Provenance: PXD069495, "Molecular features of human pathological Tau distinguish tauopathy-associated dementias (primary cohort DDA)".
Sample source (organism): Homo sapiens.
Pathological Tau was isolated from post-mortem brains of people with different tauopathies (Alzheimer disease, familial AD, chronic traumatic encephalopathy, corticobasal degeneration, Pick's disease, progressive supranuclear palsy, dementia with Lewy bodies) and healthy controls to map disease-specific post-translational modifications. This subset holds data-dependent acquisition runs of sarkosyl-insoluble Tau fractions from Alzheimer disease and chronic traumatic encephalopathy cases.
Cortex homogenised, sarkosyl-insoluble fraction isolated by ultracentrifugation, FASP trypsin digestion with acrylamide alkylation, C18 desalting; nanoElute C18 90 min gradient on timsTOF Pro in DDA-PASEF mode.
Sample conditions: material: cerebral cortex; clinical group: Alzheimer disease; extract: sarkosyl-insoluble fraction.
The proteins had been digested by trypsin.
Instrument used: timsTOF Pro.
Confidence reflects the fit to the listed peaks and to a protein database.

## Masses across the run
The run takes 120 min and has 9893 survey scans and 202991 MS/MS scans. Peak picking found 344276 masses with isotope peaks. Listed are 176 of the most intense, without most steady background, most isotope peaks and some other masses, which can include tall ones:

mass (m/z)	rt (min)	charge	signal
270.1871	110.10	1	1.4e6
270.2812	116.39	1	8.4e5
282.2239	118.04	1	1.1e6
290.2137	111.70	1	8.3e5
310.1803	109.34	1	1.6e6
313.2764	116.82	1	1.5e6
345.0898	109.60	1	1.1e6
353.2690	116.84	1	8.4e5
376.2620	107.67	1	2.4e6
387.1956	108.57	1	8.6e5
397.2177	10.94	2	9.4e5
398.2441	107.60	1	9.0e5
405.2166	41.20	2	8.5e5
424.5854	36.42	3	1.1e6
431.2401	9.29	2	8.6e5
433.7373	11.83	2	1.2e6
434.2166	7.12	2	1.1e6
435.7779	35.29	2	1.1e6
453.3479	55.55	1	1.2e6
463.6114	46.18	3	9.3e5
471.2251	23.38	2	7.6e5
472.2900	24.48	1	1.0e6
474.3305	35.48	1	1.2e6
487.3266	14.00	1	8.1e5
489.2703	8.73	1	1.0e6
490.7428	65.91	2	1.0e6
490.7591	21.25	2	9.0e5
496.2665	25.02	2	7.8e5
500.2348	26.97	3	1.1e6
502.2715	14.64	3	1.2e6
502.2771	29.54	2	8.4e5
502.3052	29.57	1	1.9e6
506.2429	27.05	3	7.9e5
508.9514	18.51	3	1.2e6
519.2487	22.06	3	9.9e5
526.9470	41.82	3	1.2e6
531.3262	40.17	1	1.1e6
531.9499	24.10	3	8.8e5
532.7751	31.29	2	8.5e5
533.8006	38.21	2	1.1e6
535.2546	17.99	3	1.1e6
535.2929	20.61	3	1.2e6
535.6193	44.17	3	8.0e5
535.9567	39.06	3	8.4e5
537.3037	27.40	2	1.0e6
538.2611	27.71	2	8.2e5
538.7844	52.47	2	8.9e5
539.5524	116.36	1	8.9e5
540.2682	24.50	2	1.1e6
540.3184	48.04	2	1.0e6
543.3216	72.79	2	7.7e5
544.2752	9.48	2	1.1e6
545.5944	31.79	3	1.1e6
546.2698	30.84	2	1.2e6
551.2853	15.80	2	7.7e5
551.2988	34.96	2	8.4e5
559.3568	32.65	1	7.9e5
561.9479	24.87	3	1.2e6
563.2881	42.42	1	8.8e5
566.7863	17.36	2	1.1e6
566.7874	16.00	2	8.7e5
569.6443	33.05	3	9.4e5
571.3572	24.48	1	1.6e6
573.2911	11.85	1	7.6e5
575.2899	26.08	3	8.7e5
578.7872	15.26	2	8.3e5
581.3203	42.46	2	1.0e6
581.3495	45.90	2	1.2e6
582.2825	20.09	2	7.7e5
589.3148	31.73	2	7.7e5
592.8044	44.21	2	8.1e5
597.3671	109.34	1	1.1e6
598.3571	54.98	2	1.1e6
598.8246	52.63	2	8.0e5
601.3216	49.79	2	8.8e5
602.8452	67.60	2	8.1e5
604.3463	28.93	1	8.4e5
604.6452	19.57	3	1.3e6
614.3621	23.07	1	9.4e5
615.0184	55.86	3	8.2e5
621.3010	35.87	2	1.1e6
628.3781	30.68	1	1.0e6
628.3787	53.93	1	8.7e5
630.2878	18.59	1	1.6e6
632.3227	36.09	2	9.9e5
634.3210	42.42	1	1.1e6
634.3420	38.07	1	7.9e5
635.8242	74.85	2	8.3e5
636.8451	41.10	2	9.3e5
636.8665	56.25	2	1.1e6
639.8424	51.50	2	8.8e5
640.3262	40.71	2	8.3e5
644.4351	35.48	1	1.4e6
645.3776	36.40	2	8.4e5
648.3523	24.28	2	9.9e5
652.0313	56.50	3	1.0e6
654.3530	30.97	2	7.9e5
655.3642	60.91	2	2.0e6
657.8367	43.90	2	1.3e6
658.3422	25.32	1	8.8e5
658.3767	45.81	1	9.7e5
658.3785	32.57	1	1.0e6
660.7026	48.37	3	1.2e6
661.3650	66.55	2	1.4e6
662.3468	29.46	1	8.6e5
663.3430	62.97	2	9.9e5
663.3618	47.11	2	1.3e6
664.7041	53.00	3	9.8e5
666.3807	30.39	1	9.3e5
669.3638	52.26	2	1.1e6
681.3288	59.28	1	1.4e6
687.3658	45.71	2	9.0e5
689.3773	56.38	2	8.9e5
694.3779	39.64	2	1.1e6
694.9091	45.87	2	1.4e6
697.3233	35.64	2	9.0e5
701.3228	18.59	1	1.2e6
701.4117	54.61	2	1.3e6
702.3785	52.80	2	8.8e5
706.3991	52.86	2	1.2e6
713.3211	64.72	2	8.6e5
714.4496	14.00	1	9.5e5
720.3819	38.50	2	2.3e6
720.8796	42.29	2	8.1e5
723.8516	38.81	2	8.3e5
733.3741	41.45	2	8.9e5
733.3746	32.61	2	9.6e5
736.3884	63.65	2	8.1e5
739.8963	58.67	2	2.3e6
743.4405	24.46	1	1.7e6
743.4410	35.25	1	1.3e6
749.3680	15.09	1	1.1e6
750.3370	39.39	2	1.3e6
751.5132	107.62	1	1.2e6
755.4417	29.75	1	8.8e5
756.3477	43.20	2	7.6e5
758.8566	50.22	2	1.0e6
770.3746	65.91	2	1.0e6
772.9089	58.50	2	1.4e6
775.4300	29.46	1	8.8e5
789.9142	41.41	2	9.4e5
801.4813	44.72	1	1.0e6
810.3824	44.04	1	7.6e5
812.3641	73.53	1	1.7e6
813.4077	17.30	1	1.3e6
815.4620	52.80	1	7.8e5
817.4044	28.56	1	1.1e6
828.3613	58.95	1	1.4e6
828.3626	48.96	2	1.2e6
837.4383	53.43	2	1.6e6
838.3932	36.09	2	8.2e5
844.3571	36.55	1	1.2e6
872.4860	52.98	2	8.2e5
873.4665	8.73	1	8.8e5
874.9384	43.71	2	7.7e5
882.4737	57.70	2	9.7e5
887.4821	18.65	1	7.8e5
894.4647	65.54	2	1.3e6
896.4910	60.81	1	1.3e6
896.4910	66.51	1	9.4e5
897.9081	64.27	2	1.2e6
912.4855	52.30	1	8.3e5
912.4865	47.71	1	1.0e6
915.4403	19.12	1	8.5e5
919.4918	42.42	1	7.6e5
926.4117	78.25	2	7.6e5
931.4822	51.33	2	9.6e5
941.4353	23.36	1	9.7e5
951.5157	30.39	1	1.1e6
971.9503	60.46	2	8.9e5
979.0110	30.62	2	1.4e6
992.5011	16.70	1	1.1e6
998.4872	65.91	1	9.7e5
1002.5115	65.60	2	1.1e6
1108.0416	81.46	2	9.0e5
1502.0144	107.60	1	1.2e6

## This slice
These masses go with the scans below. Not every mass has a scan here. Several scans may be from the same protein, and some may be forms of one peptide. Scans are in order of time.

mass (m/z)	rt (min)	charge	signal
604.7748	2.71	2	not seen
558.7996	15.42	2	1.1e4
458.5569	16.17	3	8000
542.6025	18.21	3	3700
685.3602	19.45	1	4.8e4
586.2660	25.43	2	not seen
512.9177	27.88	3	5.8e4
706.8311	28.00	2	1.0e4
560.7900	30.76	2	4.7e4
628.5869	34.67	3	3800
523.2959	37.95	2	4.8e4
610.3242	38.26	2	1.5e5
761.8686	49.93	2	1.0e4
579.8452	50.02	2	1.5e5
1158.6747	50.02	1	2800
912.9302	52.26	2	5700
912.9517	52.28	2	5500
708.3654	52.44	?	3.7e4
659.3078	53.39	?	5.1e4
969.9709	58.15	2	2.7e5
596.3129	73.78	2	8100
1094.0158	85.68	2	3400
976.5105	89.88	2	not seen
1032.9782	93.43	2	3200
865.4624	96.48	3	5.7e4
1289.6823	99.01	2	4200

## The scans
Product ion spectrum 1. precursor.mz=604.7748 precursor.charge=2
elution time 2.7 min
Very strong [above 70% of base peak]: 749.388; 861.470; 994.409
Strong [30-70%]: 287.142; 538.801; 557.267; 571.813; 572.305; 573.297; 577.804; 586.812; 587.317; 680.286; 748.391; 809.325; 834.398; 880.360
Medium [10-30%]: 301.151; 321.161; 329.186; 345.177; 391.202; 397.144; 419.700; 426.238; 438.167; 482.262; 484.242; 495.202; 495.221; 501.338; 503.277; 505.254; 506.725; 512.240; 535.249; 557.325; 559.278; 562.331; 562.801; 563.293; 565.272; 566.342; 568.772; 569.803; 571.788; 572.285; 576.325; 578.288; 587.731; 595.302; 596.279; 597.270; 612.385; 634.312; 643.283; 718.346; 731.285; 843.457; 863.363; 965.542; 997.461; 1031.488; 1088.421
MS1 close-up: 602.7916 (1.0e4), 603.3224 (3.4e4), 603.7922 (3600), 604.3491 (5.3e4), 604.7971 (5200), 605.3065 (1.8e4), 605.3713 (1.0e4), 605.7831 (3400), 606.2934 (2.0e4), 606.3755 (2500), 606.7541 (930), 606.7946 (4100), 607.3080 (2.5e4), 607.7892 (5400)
Annotated peaks: 321.161 [y2 +C[+71.0371]K]; 495.202 [y3 +C[+71.0371]]; 680.286 [y5 +NA]; 809.325 [y6 +E]; 880.360 [y7 +A]; 994.409 [y8 +N]; 329.186 [b3 +LTN]; 512.240 [b5-NH3]
Leading candidate: LTNAENAC[+71.0371]C[+71.0371]K (confidence 0.99)

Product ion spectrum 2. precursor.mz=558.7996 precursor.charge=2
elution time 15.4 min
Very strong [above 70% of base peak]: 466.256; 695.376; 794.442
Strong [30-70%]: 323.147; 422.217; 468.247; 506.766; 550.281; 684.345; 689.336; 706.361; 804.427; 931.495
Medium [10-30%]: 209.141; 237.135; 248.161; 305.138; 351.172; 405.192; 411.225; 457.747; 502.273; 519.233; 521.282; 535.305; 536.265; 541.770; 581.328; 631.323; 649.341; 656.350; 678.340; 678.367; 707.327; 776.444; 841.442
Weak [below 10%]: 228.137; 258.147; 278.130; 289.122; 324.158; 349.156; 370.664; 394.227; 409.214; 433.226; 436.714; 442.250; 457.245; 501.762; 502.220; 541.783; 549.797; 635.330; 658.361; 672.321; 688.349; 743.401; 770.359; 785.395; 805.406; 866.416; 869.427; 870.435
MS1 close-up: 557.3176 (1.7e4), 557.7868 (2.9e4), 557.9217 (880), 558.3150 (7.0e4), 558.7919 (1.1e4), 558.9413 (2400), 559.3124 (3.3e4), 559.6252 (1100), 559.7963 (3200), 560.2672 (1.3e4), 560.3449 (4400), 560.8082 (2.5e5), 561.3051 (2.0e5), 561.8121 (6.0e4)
Annotated peaks: 248.161 [y2 +TK]; 411.225 [y3 +Y]; 468.247 [y4 +G]; 581.328 [y5 +L]; 695.376 [y6 +N]; 794.442 [y7 +V]; 931.495 [y8 +H]; 466.256 [y8^2+]; 323.147 [b3 +NAH]; 422.217 [b4 +V]; 536.265 [b5 +N]; 649.341 [b6 +L]; 706.361 [b7 +G]; 869.427 [b8 +Y]; 678.340 [y6-NH3]; 776.444 [y7-H2O]; 457.245 [y8-H2O^2+]; 457.747 [y8-NH3^2+]; 305.138 [b3-H2O]; 405.192 [b4-NH3]; 519.233 [b5-NH3]; 631.323 [b6-H2O]; 688.349 [b7-H2O]; 689.336 [b7-NH3]; 678.367 [a7]; 549.797 [prec-H2O^2+]; 550.281 [prec-NH3^2+]; 209.141 [HV-CO internal]; 237.135 [HV internal]
Leading candidate: NAHVNLGYTK (confidence 0.99)

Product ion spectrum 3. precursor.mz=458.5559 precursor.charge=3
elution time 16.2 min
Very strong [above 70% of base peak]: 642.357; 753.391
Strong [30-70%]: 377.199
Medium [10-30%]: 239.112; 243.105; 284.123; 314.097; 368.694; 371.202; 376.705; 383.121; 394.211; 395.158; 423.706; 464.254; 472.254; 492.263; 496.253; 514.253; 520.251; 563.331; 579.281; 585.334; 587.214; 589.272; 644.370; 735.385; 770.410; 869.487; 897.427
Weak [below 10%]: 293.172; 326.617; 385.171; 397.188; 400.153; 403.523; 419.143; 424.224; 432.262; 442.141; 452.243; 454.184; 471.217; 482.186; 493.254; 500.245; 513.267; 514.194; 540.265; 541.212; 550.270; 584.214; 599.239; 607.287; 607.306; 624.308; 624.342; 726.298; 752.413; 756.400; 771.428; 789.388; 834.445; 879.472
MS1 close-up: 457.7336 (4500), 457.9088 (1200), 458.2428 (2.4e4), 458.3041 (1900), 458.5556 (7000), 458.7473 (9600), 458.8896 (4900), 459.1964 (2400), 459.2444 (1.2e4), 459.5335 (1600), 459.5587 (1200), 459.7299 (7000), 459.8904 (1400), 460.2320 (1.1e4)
Annotated peaks: 371.202 [y3 +HSK]; 472.254 [y4 +T]; 585.334 [y5 +L]; 293.172 [y5^2+]; 642.357 [y6 +G]; 770.410 [y7 +Q]; 869.487 [y8 +V]; 624.342 [y6-H2O]; 752.413 [y7-H2O]; 753.391 [y7-NH3]; 376.705 [y7-H2O^2+]; 377.199 [y7-NH3^2+]; 513.267 [y9-H2O^2+]; 314.097 [b3-NH3]; 587.214 [b5-NH3]; 239.112 [TH internal]
Leading candidate: NTDC[+71.0371]VQGLTHSK (confidence 0.99)

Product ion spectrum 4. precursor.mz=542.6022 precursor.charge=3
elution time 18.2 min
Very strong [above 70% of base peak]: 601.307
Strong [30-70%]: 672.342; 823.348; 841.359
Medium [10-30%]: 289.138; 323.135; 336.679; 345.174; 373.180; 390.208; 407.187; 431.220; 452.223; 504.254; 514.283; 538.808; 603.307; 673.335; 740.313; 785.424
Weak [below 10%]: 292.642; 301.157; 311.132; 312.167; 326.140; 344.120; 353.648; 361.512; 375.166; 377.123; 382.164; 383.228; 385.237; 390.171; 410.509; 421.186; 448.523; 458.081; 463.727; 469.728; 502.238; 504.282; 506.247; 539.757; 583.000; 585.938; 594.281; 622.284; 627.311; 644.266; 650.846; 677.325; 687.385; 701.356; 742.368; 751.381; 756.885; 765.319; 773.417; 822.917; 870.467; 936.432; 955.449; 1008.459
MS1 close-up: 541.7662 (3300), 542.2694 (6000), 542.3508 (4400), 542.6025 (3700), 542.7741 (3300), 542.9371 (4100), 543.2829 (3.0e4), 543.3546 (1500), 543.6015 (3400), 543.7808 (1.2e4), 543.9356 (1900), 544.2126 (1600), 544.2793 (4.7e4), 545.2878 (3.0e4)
Annotated peaks: 390.208 [y4]; 504.254 [y5 +N]; 601.307 [y6 +P]; 301.157 [y6^2+]; 672.342 [y7 +A]; 336.679 [y7^2+]; 785.424 [y8 +I]; 452.223 [b4]; 740.313 [b6 +C[+71.0371]N]; 841.359 [b7 +T]; 421.186 [b7^2+]; 373.180 [y4-NH3]; 292.642 [y6-NH3^2+]; 823.348 [b7-H2O]; 936.432 [b8-H2O]; 1008.459 [b9-NH3]; 383.228 [TIAP internal]
Leading candidate: SNIHC[+71.0371]NTIAPNAGSR (confidence 0.99)

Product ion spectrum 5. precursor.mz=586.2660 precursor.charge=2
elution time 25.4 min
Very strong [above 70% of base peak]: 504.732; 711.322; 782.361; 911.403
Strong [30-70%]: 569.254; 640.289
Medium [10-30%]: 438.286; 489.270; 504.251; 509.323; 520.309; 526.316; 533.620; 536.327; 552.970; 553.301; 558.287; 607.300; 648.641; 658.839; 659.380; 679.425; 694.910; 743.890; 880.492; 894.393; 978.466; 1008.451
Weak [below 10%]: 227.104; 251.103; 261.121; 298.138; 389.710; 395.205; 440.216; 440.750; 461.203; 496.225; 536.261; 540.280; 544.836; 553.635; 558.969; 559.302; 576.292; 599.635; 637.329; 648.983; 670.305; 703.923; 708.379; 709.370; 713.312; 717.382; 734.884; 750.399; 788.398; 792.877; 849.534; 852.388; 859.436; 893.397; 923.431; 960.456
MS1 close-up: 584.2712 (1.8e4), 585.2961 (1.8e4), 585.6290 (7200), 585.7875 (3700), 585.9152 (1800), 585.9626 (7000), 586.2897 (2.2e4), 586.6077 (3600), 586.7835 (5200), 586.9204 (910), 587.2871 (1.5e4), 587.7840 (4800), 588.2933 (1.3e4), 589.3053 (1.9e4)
Annotated peaks: 395.205 [y3 +YGR]; 569.254 [y4 +C[+71.0371]]; 640.289 [y5 +A]; 711.322 [y6 +A]; 782.361 [y7 +A]; 911.403 [y8 +E]; 1008.451 [y9 +P]; 504.732 [y9^2+]; 261.121 [b2 +YP]; 461.203 [b4 +EA]; 893.397 [y8-H2O]; 496.225 [y9-NH3^2+]; 227.104 [PE internal]; 298.138 [PEA internal]; 440.216 [PEAAA internal]
Leading candidate: YPEAAAC[+71.0371]YGR (confidence 0.99)

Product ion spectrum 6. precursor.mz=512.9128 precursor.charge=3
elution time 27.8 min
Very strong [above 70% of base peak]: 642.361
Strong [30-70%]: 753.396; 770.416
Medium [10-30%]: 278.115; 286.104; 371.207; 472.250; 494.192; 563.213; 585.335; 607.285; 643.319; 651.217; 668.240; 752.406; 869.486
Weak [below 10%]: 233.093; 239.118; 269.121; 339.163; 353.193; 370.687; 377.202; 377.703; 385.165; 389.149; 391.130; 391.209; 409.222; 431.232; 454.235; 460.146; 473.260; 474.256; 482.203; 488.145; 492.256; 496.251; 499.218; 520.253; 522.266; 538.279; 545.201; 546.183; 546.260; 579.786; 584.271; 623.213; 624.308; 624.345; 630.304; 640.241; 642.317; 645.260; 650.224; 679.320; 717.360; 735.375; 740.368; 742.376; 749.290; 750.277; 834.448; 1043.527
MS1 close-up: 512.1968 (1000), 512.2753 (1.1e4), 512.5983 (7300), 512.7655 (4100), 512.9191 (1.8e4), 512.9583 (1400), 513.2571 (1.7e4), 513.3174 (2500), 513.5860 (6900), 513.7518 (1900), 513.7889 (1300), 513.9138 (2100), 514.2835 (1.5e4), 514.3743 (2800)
Compared with scan 3, this peptide measures about 163.07 Da heavier. The peaks in common include scan 3's y3, y4, y5, y6, y7 and y8.
Annotated peaks: 371.207 [y3 +HSK]; 472.250 [y4 +T]; 585.335 [y5 +L]; 642.361 [y6 +G]; 770.416 [y7 +Q]; 869.486 [y8 +V]; 1043.527 [y9 +C[+71.0371]]; 522.266 [y9^2+]; 579.786 [y10^2+ +D]; 630.304 [y11^2+ +T]; 278.115 [b2 +YN]; 494.192 [b4 +TD]; 668.240 [b5 +C[+71.0371]]; 353.193 [y3-H2O]; 454.235 [y4-H2O]; 624.345 [y6-H2O]; 752.406 [y7-H2O]; 753.396 [y7-NH3]; 377.202 [y7-NH3^2+]; 650.224 [b5-H2O]; 651.217 [b5-NH3]; 749.290 [b6-H2O]; 750.277 [b6-NH3]; 640.241 [a5]; 389.149 [DC[+71.0371]V internal]; 391.130 [TDC[+71.0371] internal]; 409.222 [GLTH internal]
Leading candidate: YNTDC[+71.0371]VQGLTHSK (confidence 0.99)

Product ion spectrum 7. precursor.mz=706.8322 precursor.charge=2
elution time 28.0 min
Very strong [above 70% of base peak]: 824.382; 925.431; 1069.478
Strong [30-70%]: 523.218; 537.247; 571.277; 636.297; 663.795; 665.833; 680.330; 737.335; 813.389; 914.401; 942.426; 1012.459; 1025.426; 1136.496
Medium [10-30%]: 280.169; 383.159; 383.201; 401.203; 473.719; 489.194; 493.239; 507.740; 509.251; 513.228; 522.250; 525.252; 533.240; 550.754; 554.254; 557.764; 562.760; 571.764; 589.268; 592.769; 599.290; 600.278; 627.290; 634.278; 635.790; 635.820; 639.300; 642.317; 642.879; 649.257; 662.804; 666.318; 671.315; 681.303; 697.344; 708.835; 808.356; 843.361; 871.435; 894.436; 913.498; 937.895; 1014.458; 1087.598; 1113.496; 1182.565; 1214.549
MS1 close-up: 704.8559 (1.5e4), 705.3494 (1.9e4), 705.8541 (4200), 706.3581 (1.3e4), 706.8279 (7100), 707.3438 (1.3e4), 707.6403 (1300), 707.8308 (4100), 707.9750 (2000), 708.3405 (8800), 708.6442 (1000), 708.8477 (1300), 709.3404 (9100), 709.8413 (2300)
Annotated peaks: 523.218 [y4]; 636.297 [y5 +I]; 824.382 [y7 +ST]; 925.431 [y8 +T]; 1012.459 [y9 +S]; 1069.478 [y10 +G]; 1182.565 [y11 +L]; 642.317 [y12^2+ +T]; 401.203 [b4]; 571.277 [b6-H2O]
Leading candidate: ETLGSTSTIC[+71.0371]SDK (confidence 0.99)

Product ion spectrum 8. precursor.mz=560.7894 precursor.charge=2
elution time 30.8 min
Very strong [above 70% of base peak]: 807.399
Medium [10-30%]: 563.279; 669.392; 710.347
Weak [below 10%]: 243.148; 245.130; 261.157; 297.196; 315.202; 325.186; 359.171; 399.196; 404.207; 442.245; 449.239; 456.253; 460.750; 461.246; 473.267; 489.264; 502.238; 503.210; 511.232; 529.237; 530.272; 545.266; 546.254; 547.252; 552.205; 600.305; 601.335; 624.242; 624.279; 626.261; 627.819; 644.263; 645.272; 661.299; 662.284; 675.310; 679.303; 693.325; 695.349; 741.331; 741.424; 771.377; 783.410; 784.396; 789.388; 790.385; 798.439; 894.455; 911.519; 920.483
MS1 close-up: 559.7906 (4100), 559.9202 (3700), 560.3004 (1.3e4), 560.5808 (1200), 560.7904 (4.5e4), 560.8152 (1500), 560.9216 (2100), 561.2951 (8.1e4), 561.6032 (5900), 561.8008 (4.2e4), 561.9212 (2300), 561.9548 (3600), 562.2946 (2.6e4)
Annotated peaks: 261.157 [y2 +NK]; 449.239 [y4 +ST]; 563.279 [y5 +N]; 710.347 [y6 +F]; 807.399 [y7 +P]; 404.207 [y7^2+]; 920.483 [y8 +I]; 460.750 [y8^2+]; 243.148 [y2-H2O]; 545.266 [y5-H2O]; 546.254 [y5-NH3]; 693.325 [y6-NH3]; 789.388 [y7-H2O]; 790.385 [y7-NH3]; 245.130 [PF internal]; 359.171 [PFN internal]; 547.252 [PFNST internal]; 661.299 [PFNSTN internal]
Leading candidate: AEIPFNSTNK (confidence 0.99)

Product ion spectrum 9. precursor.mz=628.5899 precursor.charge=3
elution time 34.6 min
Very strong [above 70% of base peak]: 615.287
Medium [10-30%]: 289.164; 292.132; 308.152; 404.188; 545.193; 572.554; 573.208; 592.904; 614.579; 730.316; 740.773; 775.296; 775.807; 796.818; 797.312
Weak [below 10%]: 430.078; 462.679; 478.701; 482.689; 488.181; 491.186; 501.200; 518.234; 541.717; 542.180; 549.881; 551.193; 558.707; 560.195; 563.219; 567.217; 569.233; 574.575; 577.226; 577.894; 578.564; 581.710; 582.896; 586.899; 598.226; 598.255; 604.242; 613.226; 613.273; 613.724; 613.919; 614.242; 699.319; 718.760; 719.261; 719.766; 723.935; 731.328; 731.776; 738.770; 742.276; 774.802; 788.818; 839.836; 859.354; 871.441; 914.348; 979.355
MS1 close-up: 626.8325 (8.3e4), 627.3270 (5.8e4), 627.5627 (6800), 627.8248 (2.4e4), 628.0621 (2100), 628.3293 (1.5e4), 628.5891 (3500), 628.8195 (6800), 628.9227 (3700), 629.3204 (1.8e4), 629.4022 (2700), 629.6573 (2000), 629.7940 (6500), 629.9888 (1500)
Annotated peaks: 289.164 [y2 +NR]; 404.188 [y3 +D]; 518.234 [y4 +N]; 615.287 [y5 +P]; 308.152 [y5^2+]; 730.316 [y6 +D]; 859.354 [y7 +E]; 796.818 [y13^2+]; 292.132 [b2 +YQ]; 462.679 [b7^2+]; 740.773 [b12^2+]; 501.200 [y4-NH3]; 598.255 [y5-NH3]; 731.776 [b12-H2O^2+]
Leading candidate: YQLSIHETEDPNDNR with an iron(III) ion in place of three protons (+52.911 Da); the site is not settled (confidence 0.90)

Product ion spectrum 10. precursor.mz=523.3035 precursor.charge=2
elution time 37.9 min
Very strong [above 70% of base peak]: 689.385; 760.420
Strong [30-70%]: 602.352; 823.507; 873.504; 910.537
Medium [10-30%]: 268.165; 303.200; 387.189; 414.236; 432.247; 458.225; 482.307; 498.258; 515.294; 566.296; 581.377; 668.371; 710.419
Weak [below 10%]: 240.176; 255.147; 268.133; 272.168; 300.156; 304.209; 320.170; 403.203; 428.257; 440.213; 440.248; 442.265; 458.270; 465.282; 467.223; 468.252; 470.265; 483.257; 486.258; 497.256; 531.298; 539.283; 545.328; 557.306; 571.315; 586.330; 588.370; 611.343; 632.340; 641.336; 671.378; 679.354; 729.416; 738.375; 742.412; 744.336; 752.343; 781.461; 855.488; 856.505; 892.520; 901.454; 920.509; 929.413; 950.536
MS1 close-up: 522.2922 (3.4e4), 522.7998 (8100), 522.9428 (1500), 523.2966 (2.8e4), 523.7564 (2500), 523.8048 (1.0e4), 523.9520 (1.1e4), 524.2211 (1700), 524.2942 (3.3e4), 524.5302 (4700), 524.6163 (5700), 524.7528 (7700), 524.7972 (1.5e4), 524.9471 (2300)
Annotated peaks: 303.200 [y3 +VGK]; 432.247 [y4 +E]; 545.328 [y5 +L]; 602.352 [y6 +G]; 689.385 [y7 +S]; 760.420 [y8 +A]; 873.504 [y9 +L]; 414.236 [y4-H2O]; 671.378 [y7-H2O]; 742.412 [y8-H2O]; 855.488 [y9-H2O]; 268.165 [b3-H2O]; 483.257 [b6-H2O]; 300.156 [GLE internal]; 387.189 [SGLE internal]
Leading candidate: ATLASGLEVGK (confidence 0.99)

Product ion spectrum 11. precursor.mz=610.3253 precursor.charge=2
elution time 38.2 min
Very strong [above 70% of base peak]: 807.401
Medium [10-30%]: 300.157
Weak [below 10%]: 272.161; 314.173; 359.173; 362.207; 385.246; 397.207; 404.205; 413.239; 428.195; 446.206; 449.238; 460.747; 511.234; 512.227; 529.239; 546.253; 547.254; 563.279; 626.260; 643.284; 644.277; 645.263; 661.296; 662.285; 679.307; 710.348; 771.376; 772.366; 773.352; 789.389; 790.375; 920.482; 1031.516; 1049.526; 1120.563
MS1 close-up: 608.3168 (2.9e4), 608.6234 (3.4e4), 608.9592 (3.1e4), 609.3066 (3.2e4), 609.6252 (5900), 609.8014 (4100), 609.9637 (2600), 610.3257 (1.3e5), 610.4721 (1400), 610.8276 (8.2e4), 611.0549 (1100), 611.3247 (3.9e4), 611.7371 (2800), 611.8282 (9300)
Relative to scan 8, the neutral mass is about 99.07 Da heavier. Recurring here: that scan's y4, y5, y6, y7, y7^2+, y8 and y8^2+.
Annotated peaks: 362.207 [y3 +TNK]; 449.238 [y4 +S]; 563.279 [y5 +N]; 710.348 [y6 +F]; 807.401 [y7 +P]; 404.205 [y7^2+]; 920.482 [y8 +I]; 460.747 [y8^2+]; 1049.526 [y9 +E]; 1120.563 [y10 +A]; 300.157 [b3 +VAE]; 413.239 [b4 +I]; 546.253 [y5-NH3]; 789.389 [y7-H2O]; 790.375 [y7-NH3]; 1031.516 [y9-H2O]; 272.161 [a3]; 385.246 [a4]; 314.173 [AEI internal]; 359.173 [PFN internal]; 446.206 [PFNS internal]; 547.254 [PFNST internal]; 661.296 [PFNSTN internal]
Leading candidate: VAEIPFNSTNK (confidence 0.99)

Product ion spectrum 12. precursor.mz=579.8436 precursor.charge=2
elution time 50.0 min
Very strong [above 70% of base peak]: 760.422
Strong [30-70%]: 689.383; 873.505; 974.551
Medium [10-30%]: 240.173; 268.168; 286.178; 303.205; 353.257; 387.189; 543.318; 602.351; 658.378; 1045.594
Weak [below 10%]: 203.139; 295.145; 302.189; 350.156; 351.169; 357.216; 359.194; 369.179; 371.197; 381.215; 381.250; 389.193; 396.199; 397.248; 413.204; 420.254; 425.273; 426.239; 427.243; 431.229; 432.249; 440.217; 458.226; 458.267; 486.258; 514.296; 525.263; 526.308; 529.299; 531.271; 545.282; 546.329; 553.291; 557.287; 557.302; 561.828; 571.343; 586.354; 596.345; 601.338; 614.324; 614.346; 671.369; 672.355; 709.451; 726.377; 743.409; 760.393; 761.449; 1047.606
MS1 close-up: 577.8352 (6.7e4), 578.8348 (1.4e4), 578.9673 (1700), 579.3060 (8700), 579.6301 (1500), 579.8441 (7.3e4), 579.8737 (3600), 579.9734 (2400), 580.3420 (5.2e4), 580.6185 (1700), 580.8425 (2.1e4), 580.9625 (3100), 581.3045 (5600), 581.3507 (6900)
Relative to scan 10, the neutral mass is about 113.08 Da heavier. The peaks in common include that scan's y3, y4, y6, y7, y8 and y9.
Annotated peaks: 303.205 [y3 +VGK]; 432.249 [y4 +E]; 602.351 [y6 +GL]; 689.383 [y7 +S]; 760.422 [y8 +A]; 873.505 [y9 +L]; 974.551 [y10 +T]; 1045.594 [y11 +A]; 286.178 [b3 +IAT]; 614.346 [b7]; 671.369 [y7-H2O]; 672.355 [y7-NH3]; 514.296 [y11-H2O^2+]; 268.168 [b3-H2O]; 381.250 [b4-H2O]; 596.345 [b7-H2O]; 586.354 [a7]; 357.216 [ATLA internal]; 387.189 [SGLE internal]
Leading candidate: IATLASGLEVGK (confidence 0.99)

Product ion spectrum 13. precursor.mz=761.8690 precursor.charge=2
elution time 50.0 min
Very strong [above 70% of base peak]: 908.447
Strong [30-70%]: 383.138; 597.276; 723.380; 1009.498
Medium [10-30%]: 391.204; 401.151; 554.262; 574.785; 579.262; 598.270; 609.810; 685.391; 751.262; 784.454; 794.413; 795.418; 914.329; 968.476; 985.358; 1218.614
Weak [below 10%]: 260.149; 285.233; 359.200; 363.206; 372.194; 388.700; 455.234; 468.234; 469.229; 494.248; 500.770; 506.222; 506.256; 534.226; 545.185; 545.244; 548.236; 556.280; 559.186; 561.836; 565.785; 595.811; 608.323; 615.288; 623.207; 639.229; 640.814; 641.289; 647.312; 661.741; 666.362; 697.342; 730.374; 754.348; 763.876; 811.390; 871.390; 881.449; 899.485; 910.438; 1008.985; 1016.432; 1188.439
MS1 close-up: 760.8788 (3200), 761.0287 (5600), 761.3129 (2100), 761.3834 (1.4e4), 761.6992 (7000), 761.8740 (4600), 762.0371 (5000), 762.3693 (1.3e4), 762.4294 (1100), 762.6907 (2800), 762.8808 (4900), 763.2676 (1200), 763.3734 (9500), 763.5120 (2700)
Annotated peaks: 554.262 [y4]; 811.390 [y7 +SGI]; 908.447 [y8 +P]; 1009.498 [y9 +T]; 697.342 [y12^2+ +PC[+71.0371]I]; 401.151 [b3 +EPC[+71.0371]]; 615.288 [b5 +IT]; 383.138 [b3-H2O]; 597.276 [b5-H2O]
Leading candidate: EPC[+71.0371]ITPSGITYDR (confidence 0.99)
Probable second peptide in the scan: SKLEQVVDTM[+15.9949]ALSS [z=2] - 685.391 [b6]; 784.454 [b7]; 899.485 [b8]; 1218.614 [b11]

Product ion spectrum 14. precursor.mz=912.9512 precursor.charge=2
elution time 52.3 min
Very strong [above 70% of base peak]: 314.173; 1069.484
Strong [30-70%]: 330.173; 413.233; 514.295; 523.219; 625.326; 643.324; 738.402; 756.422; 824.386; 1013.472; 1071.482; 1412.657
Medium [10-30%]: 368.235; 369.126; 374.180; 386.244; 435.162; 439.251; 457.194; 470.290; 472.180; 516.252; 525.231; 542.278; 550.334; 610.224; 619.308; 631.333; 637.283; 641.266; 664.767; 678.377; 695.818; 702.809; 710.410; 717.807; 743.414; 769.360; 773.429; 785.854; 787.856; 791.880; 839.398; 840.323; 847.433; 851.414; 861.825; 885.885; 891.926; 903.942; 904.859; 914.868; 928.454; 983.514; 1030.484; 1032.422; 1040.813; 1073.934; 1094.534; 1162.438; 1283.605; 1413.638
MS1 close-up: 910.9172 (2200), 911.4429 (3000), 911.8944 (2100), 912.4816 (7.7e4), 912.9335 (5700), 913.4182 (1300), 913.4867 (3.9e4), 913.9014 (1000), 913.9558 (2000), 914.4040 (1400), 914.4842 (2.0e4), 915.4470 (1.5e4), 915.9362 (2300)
Compared with scan 7, this peptide measures about 412.24 Da heavier. The peaks in common include scan 7's y4, y7 and y10.
Annotated peaks: 523.219 [y4]; 824.386 [y7 +STI]; 1069.484 [y10 +GST]; 1283.605 [y12 +TL]; 1412.657 [y13 +E]; 791.880 [y15^2+ +AV]; 314.173 [b3 +LEA]; 413.233 [b4 +V]; 542.278 [b5 +E]; 643.324 [b6 +T]; 756.422 [b7 +L]; 625.326 [b6-H2O]; 738.402 [b7-H2O]; 983.514 [b10-H2O]; 903.942 [prec-H2O^2+]
Leading candidate: LEAVETLGSTSTIC[+71.0371]SDK (confidence 0.99)

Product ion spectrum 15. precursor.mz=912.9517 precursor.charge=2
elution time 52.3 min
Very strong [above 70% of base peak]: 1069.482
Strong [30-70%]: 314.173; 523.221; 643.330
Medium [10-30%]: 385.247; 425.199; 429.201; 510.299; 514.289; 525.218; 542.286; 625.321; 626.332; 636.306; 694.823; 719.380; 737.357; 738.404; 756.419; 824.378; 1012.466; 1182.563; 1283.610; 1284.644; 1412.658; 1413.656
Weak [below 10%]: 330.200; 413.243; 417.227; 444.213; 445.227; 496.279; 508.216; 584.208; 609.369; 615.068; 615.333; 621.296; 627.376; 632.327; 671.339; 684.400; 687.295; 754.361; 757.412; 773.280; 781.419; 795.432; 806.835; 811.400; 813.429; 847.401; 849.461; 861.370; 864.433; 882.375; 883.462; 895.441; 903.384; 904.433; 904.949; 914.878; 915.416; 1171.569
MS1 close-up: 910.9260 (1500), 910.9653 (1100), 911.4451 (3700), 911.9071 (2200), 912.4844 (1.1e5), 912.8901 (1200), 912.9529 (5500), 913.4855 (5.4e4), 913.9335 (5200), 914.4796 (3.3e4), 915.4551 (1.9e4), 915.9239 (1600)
Same precursor as scan 14 and at about the same time. The peaks in common include scan 14's b5, b6, b7, y4, y7, y10, y12 and y13.
Annotated peaks: 523.221 [y4]; 636.306 [y5 +I]; 737.357 [y6 +T]; 824.378 [y7 +S]; 1012.466 [y9 +ST]; 1069.482 [y10 +G]; 1182.563 [y11 +L]; 1283.610 [y12 +T]; 1412.658 [y13 +E]; 314.173 [b3 +LEA]; 413.243 [b4 +V]; 542.286 [b5 +E]; 643.330 [b6 +T]; 756.419 [b7 +L]; 813.429 [b8 +G]; 847.401 [y16-H2O^2+]; 625.321 [b6-H2O]; 738.404 [b7-H2O]; 795.432 [b8-H2O]; 1171.569 [b12-H2O]; 1284.644 [b13-H2O]; 385.247 [a4]; 514.289 [a5]; 615.333 [a6]; 904.433 [prec-NH3^2+]; 429.201 [EAVE internal]; 1413.656 [y13 13C]
Leading candidate: LEAVETLGSTSTIC[+71.0371]SDK (confidence 0.99)

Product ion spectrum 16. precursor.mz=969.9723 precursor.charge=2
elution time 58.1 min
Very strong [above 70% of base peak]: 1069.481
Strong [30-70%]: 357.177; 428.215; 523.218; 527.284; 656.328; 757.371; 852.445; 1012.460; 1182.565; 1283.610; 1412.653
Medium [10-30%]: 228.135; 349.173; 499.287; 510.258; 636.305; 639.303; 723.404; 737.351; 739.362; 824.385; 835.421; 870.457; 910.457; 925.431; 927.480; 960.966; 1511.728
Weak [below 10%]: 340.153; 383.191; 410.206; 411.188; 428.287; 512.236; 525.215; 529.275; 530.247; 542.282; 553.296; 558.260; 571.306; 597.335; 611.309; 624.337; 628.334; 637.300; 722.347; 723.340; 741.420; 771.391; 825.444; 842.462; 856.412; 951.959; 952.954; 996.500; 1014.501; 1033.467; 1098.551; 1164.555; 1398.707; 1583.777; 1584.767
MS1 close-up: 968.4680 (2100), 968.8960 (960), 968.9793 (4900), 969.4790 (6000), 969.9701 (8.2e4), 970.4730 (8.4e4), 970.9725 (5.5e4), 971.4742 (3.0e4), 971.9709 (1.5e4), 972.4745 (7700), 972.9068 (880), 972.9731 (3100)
Compared with scan 15, the neutral mass is about 114.04 Da heavier. Recurring here: scan 15's y5, y6, y7, y9, y10, y11, y12 and y13. Moved by the same mass: that scan's b3 to 428.215 (b4 here), b4 to 527.284 (b5 here), b5 to 656.328 (b6 here), b6 to 757.371 (b7 here), b7 to 870.457 (b8 here).
Annotated peaks: 349.173 [y3 +SDK]; 523.218 [y4 +C[+71.0371]]; 636.305 [y5 +I]; 737.351 [y6 +T]; 824.385 [y7 +S]; 925.431 [y8 +T]; 1012.460 [y9 +S]; 1069.481 [y10 +G]; 1182.565 [y11 +L]; 1283.610 [y12 +T]; 1412.653 [y13 +E]; 1511.728 [y14 +V]; 856.412 [y16^2+ +EA]; 228.135 [b2 +NL]; 357.177 [b3 +E]; 428.215 [b4 +A]; 527.284 [b5 +V]; 656.328 [b6 +E]; 757.371 [b7 +T]; 870.457 [b8 +L]; 927.480 [b9 +G]; 1014.501 [b10 +S]; 1164.555 [y11-H2O]; 340.153 [b3-NH3]; 410.206 [b4-H2O]; 411.188 [b4-NH3]; 510.258 [b5-NH3]; 639.303 [b6-NH3]; 739.362 [b7-H2O]; 852.445 [b8-H2O]; 910.457 [b9-NH3]; 996.500 [b10-H2O]; 1398.707 [b14-H2O]; 499.287 [a5]; 628.334 [a6]; 842.462 [a8]; 960.966 [prec-H2O^2+]
Leading candidate: NLEAVETLGSTSTIC[+71.0371]SDK (confidence 0.99)

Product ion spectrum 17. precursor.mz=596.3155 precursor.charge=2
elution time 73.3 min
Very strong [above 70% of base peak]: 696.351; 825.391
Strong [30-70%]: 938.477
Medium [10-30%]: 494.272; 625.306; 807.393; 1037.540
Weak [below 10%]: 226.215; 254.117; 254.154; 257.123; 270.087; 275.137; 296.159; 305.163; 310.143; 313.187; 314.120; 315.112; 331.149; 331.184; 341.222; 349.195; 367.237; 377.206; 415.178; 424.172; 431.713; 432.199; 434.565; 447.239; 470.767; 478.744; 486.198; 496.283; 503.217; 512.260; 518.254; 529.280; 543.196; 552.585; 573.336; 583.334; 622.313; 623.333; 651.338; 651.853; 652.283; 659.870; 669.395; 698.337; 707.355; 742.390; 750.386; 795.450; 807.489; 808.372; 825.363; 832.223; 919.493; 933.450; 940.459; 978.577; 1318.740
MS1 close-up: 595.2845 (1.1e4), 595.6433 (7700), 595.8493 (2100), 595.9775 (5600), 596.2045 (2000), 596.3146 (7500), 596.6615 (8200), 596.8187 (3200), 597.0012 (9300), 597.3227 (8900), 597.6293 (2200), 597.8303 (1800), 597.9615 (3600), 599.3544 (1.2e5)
Annotated peaks: 696.351 [y5]; 825.391 [y6 +E]; 938.477 [y7 +L]; 1037.540 [y8 +V]; 254.154 [b3 +AT[-18.0106]V]; 367.237 [b4 +L]; 496.283 [b5 +E]; 698.337 [b7 +DS]; 807.393 [y6-H2O]; 808.372 [y6-NH3]
Leading candidate: AT[-18.0106]VLEDSYRR (confidence 0.85); none of these (confidence 0.15)

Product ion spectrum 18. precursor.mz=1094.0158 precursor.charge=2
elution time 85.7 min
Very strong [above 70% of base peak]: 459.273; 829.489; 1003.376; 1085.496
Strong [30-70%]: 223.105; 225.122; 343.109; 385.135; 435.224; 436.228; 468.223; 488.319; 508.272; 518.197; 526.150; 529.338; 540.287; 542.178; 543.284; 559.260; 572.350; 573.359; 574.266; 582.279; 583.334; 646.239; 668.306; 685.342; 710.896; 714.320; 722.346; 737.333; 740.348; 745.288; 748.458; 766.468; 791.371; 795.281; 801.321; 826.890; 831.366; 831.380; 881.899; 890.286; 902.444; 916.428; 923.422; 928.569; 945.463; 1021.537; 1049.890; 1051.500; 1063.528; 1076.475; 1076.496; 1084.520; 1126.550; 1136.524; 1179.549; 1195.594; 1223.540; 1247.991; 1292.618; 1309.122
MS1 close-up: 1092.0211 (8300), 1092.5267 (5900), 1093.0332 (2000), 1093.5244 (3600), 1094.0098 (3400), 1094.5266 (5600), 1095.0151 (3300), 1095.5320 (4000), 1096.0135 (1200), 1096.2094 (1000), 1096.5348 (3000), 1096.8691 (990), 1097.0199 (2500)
Annotated peaks: 508.272 [y3 +FWR]; 737.333 [y5 +ND]; 1051.500 [y8 +NTV]; 1179.549 [y9 +Q]; 1292.618 [y10 +L]; 435.224 [b4]; 1136.524 [b10]; 223.105 [a2]; 1085.496 [prec-NH3^2+]
Leading candidate: SYIATQGC[+71.0371]LQNTVNDFWR (confidence 0.90)

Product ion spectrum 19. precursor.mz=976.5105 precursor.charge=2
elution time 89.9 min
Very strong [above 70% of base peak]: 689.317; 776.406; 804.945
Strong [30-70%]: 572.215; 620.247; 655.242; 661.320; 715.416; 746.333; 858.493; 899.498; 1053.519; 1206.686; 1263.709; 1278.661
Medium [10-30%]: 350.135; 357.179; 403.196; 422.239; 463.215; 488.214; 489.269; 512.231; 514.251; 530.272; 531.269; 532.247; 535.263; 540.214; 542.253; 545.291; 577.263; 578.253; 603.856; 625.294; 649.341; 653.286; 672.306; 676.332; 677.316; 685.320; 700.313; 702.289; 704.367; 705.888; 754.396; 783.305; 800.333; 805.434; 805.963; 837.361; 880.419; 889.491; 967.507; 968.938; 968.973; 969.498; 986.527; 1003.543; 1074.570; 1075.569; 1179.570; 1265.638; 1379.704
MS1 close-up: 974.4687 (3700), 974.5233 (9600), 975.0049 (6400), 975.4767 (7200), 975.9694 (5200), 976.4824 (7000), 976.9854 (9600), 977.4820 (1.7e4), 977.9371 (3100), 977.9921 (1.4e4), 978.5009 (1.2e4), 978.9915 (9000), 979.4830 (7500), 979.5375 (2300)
Annotated peaks: 422.239 [y3 +FQK]; 715.416 [y6 +PPV]; 899.498 [y8 +PS]; 1206.686 [y11 +PPL]; 603.856 [y11^2+]; 1263.709 [y12 +G]; 705.888 [y13^2+ +F]; 804.945 [y15^2+ +PT]; 542.253 [b5]; 689.317 [b6 +F]; 746.333 [b7 +G]; 1053.519 [b10 +PPL]; 514.251 [a5]; 661.320 [a6]; 967.507 [prec-H2O^2+]; 403.196 [PTFG internal]
Leading candidate: EDVPTFGPPLPSPPVFQK (confidence 0.90)
Probable second peptide in the scan: NLEGYVGFANLPNQVYR [z=2] - 357.179 [b3]; 577.263 [b5]; 676.332 [b6]; 776.406 [y6]; 880.419 [b8]; 889.491 [y7]; 1074.570 [y9]; 1278.661 [y11]

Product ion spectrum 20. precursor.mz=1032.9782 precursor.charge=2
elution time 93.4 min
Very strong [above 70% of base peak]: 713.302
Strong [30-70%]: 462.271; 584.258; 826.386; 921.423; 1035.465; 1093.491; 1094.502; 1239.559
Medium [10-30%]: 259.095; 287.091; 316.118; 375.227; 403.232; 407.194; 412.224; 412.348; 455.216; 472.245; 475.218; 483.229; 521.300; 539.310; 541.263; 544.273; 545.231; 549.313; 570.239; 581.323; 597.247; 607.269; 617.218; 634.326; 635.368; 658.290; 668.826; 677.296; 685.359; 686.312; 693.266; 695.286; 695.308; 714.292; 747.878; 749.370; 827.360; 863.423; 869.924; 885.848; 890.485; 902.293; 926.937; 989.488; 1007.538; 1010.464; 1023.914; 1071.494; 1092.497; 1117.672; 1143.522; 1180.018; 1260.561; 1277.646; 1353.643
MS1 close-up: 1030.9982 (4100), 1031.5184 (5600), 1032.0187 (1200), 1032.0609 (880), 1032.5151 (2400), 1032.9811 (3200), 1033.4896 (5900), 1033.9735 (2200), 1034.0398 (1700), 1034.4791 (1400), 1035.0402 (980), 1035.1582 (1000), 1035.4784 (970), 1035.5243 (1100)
Annotated peaks: 462.271 [y4]; 1092.497 [y10]; 1239.559 [y11 +F]; 926.937 [y16^2+]; 455.216 [b4]; 584.258 [b5 +E]; 713.302 [b6 +E]; 826.386 [b7 +L]; 695.286 [b6-H2O]; 1093.491 [y10 13C]; 1094.502 [y10 13C2]
Leading candidate: [-17.0265]-QTLEEELFGNNEESPAFK (confidence 0.99)

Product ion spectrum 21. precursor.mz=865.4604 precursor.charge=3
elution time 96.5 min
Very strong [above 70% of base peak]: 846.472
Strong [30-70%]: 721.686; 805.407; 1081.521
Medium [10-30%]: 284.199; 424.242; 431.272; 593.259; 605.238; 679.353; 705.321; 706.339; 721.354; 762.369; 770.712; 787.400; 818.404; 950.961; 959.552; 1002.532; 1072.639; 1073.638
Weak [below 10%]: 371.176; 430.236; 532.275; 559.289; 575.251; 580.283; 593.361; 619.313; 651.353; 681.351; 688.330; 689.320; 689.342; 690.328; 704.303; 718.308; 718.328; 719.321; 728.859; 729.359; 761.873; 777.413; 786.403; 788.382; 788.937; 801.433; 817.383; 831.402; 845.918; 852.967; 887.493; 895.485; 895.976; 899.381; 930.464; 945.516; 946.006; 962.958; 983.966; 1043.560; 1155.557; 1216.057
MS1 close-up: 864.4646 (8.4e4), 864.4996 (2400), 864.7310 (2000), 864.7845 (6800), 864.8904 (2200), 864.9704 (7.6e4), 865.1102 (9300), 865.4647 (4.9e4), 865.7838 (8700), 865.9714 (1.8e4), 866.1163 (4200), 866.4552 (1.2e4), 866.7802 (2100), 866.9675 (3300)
Annotated peaks: 846.472 [y8]; 959.552 [y9 +I]; 1072.639 [y10 +L]; 593.361 [y11^2+ +L]; 895.485 [y16^2+]; 593.259 [b5]; 706.339 [b6 +L]; 805.407 [b7 +V]; 575.251 [b5-H2O]; 688.330 [b6-H2O]; 689.320 [b6-NH3]; 787.400 [b7-H2O]; 788.382 [b7-NH3]; 777.413 [a7]; 1073.638 [y10 13C]
Leading candidate: ESVNYLVSQQNM[+15.9949]LLIPASFSPLK (confidence 0.90)

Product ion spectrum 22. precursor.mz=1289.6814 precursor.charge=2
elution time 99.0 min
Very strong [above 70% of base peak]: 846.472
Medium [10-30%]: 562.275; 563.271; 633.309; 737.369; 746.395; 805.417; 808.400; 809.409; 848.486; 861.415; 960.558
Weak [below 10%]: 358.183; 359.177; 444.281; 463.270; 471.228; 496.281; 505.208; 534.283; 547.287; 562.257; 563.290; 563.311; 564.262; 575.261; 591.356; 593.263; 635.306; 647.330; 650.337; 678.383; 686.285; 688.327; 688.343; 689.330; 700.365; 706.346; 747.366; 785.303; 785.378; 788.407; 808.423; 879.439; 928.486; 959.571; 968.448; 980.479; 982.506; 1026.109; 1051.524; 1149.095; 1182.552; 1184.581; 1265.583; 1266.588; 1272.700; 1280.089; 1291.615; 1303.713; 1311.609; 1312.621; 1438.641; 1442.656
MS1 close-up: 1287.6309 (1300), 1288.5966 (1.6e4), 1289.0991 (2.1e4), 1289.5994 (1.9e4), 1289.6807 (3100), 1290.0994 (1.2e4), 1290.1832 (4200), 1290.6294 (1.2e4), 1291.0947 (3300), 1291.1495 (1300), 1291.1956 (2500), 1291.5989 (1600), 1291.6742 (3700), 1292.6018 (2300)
Against scan 21, the neutral mass is about 16.01 Da lighter. Shared peaks include that scan's b5, b6, b7, y8 and y9.
Annotated peaks: 444.281 [y4]; 591.356 [y5 +F]; 678.383 [y6 +S]; 846.472 [y8 +PA]; 959.571 [y9 +I]; 593.263 [b5]; 706.346 [b6 +L]; 805.417 [b7 +V]; 928.486 [y17-NH3^2+]; 575.261 [b5-H2O]; 688.327 [b6-H2O]; 689.330 [b6-NH3]; 359.177 [NML internal]
Leading candidate: ESVNYLVSQQNMLLIPASFSPLK (confidence 0.90)

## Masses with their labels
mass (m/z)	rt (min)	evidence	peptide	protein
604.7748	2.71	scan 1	LTNAENAC[+71.0371]C[+71.0371]K	RAP1GAP2
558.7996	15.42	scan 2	NAHVNLGYTK	NIPSNAP3B
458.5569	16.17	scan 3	NTDC[+71.0371]VQGLTHSK	ATP1A3
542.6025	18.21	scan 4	SNIHC[+71.0371]NTIAPNAGSR	HSD17B4
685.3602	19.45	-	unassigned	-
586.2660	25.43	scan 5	YPEAAAC[+71.0371]YGR	STUB1
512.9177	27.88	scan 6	YNTDC[+71.0371]VQGLTHSK	ATP1A3
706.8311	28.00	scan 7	ETLGSTSTIC[+71.0371]SDK	ATP1A3 (or a close relative)
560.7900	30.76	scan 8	AEIPFNSTNK	ATP1A3 (or a close relative)
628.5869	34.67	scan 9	YQLSIHETEDPNDNR with an iron(III) ion in place of three protons (+52.911 Da) (unlocalised)	ATP1A3
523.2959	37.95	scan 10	ATLASGLEVGK	ATP1A3
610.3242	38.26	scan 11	VAEIPFNSTNK	ATP1A3 (or a close relative)
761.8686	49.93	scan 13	EPC[+71.0371]ITPSGITYDR	STUB1
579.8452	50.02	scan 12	IATLASGLEVGK	ATP1A3
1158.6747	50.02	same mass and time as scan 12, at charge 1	IATLASGLEVGK	ATP1A3
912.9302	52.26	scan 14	LEAVETLGSTSTIC[+71.0371]SDK	ATP1A3 (or a close relative)
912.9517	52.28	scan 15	LEAVETLGSTSTIC[+71.0371]SDK	ATP1A3 (or a close relative)
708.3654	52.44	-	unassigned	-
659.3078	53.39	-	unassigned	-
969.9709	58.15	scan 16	NLEAVETLGSTSTIC[+71.0371]SDK	ATP1A3 (or a close relative)
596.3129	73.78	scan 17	AT[-18.0106]VLEDSYRR	NEDD4 (or a close relative)
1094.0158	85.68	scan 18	SYIATQGC[+71.0371]LQNTVNDFWR	PTPN11
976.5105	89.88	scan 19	EDVPTFGPPLPSPPVFQK	RAP1GAP2
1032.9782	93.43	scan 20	[-17.0265]-QTLEEELFGNNEESPAFK	RAP1GAP2
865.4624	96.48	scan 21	ESVNYLVSQQNM[+15.9949]LLIPASFSPLK	NIPSNAP3B
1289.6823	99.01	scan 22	ESVNYLVSQQNMLLIPASFSPLK	NIPSNAP3B

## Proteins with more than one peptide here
- Scans 1, 19 and 20: 3 peptides of Rap1 GTPase-activating protein 2 (RAP1GAP2, Q684P5). These scans cover residues 271-288, 407-424 and 436-445 of its 730 residues.
- Scans 2, 21 and 22: 2 peptides of Protein NipSnap homolog 3B (NIPSNAP3B, Q9BS92). These scans cover residues 170-179 and 225-247 of its 247 residues.
- Scans 3, 6, 7, 8, 9, 10, 11, 12, 14, 15 and 16: 10 peptides of Sodium/potassium-transporting ATPase subunit alpha-3 (ATP1A3, P13637). These scans cover residues 45-57, 260-271, 350-367 and 467-492 of its 1013 residues. 5 of the peptides could also come from a close relative.
- Scans 5 and 13: 2 peptides of E3 ubiquitin-protein ligase CHIP (STUB1, Q9UNE7). These scans cover residues 42-51 and 242-254 of its 303 residues.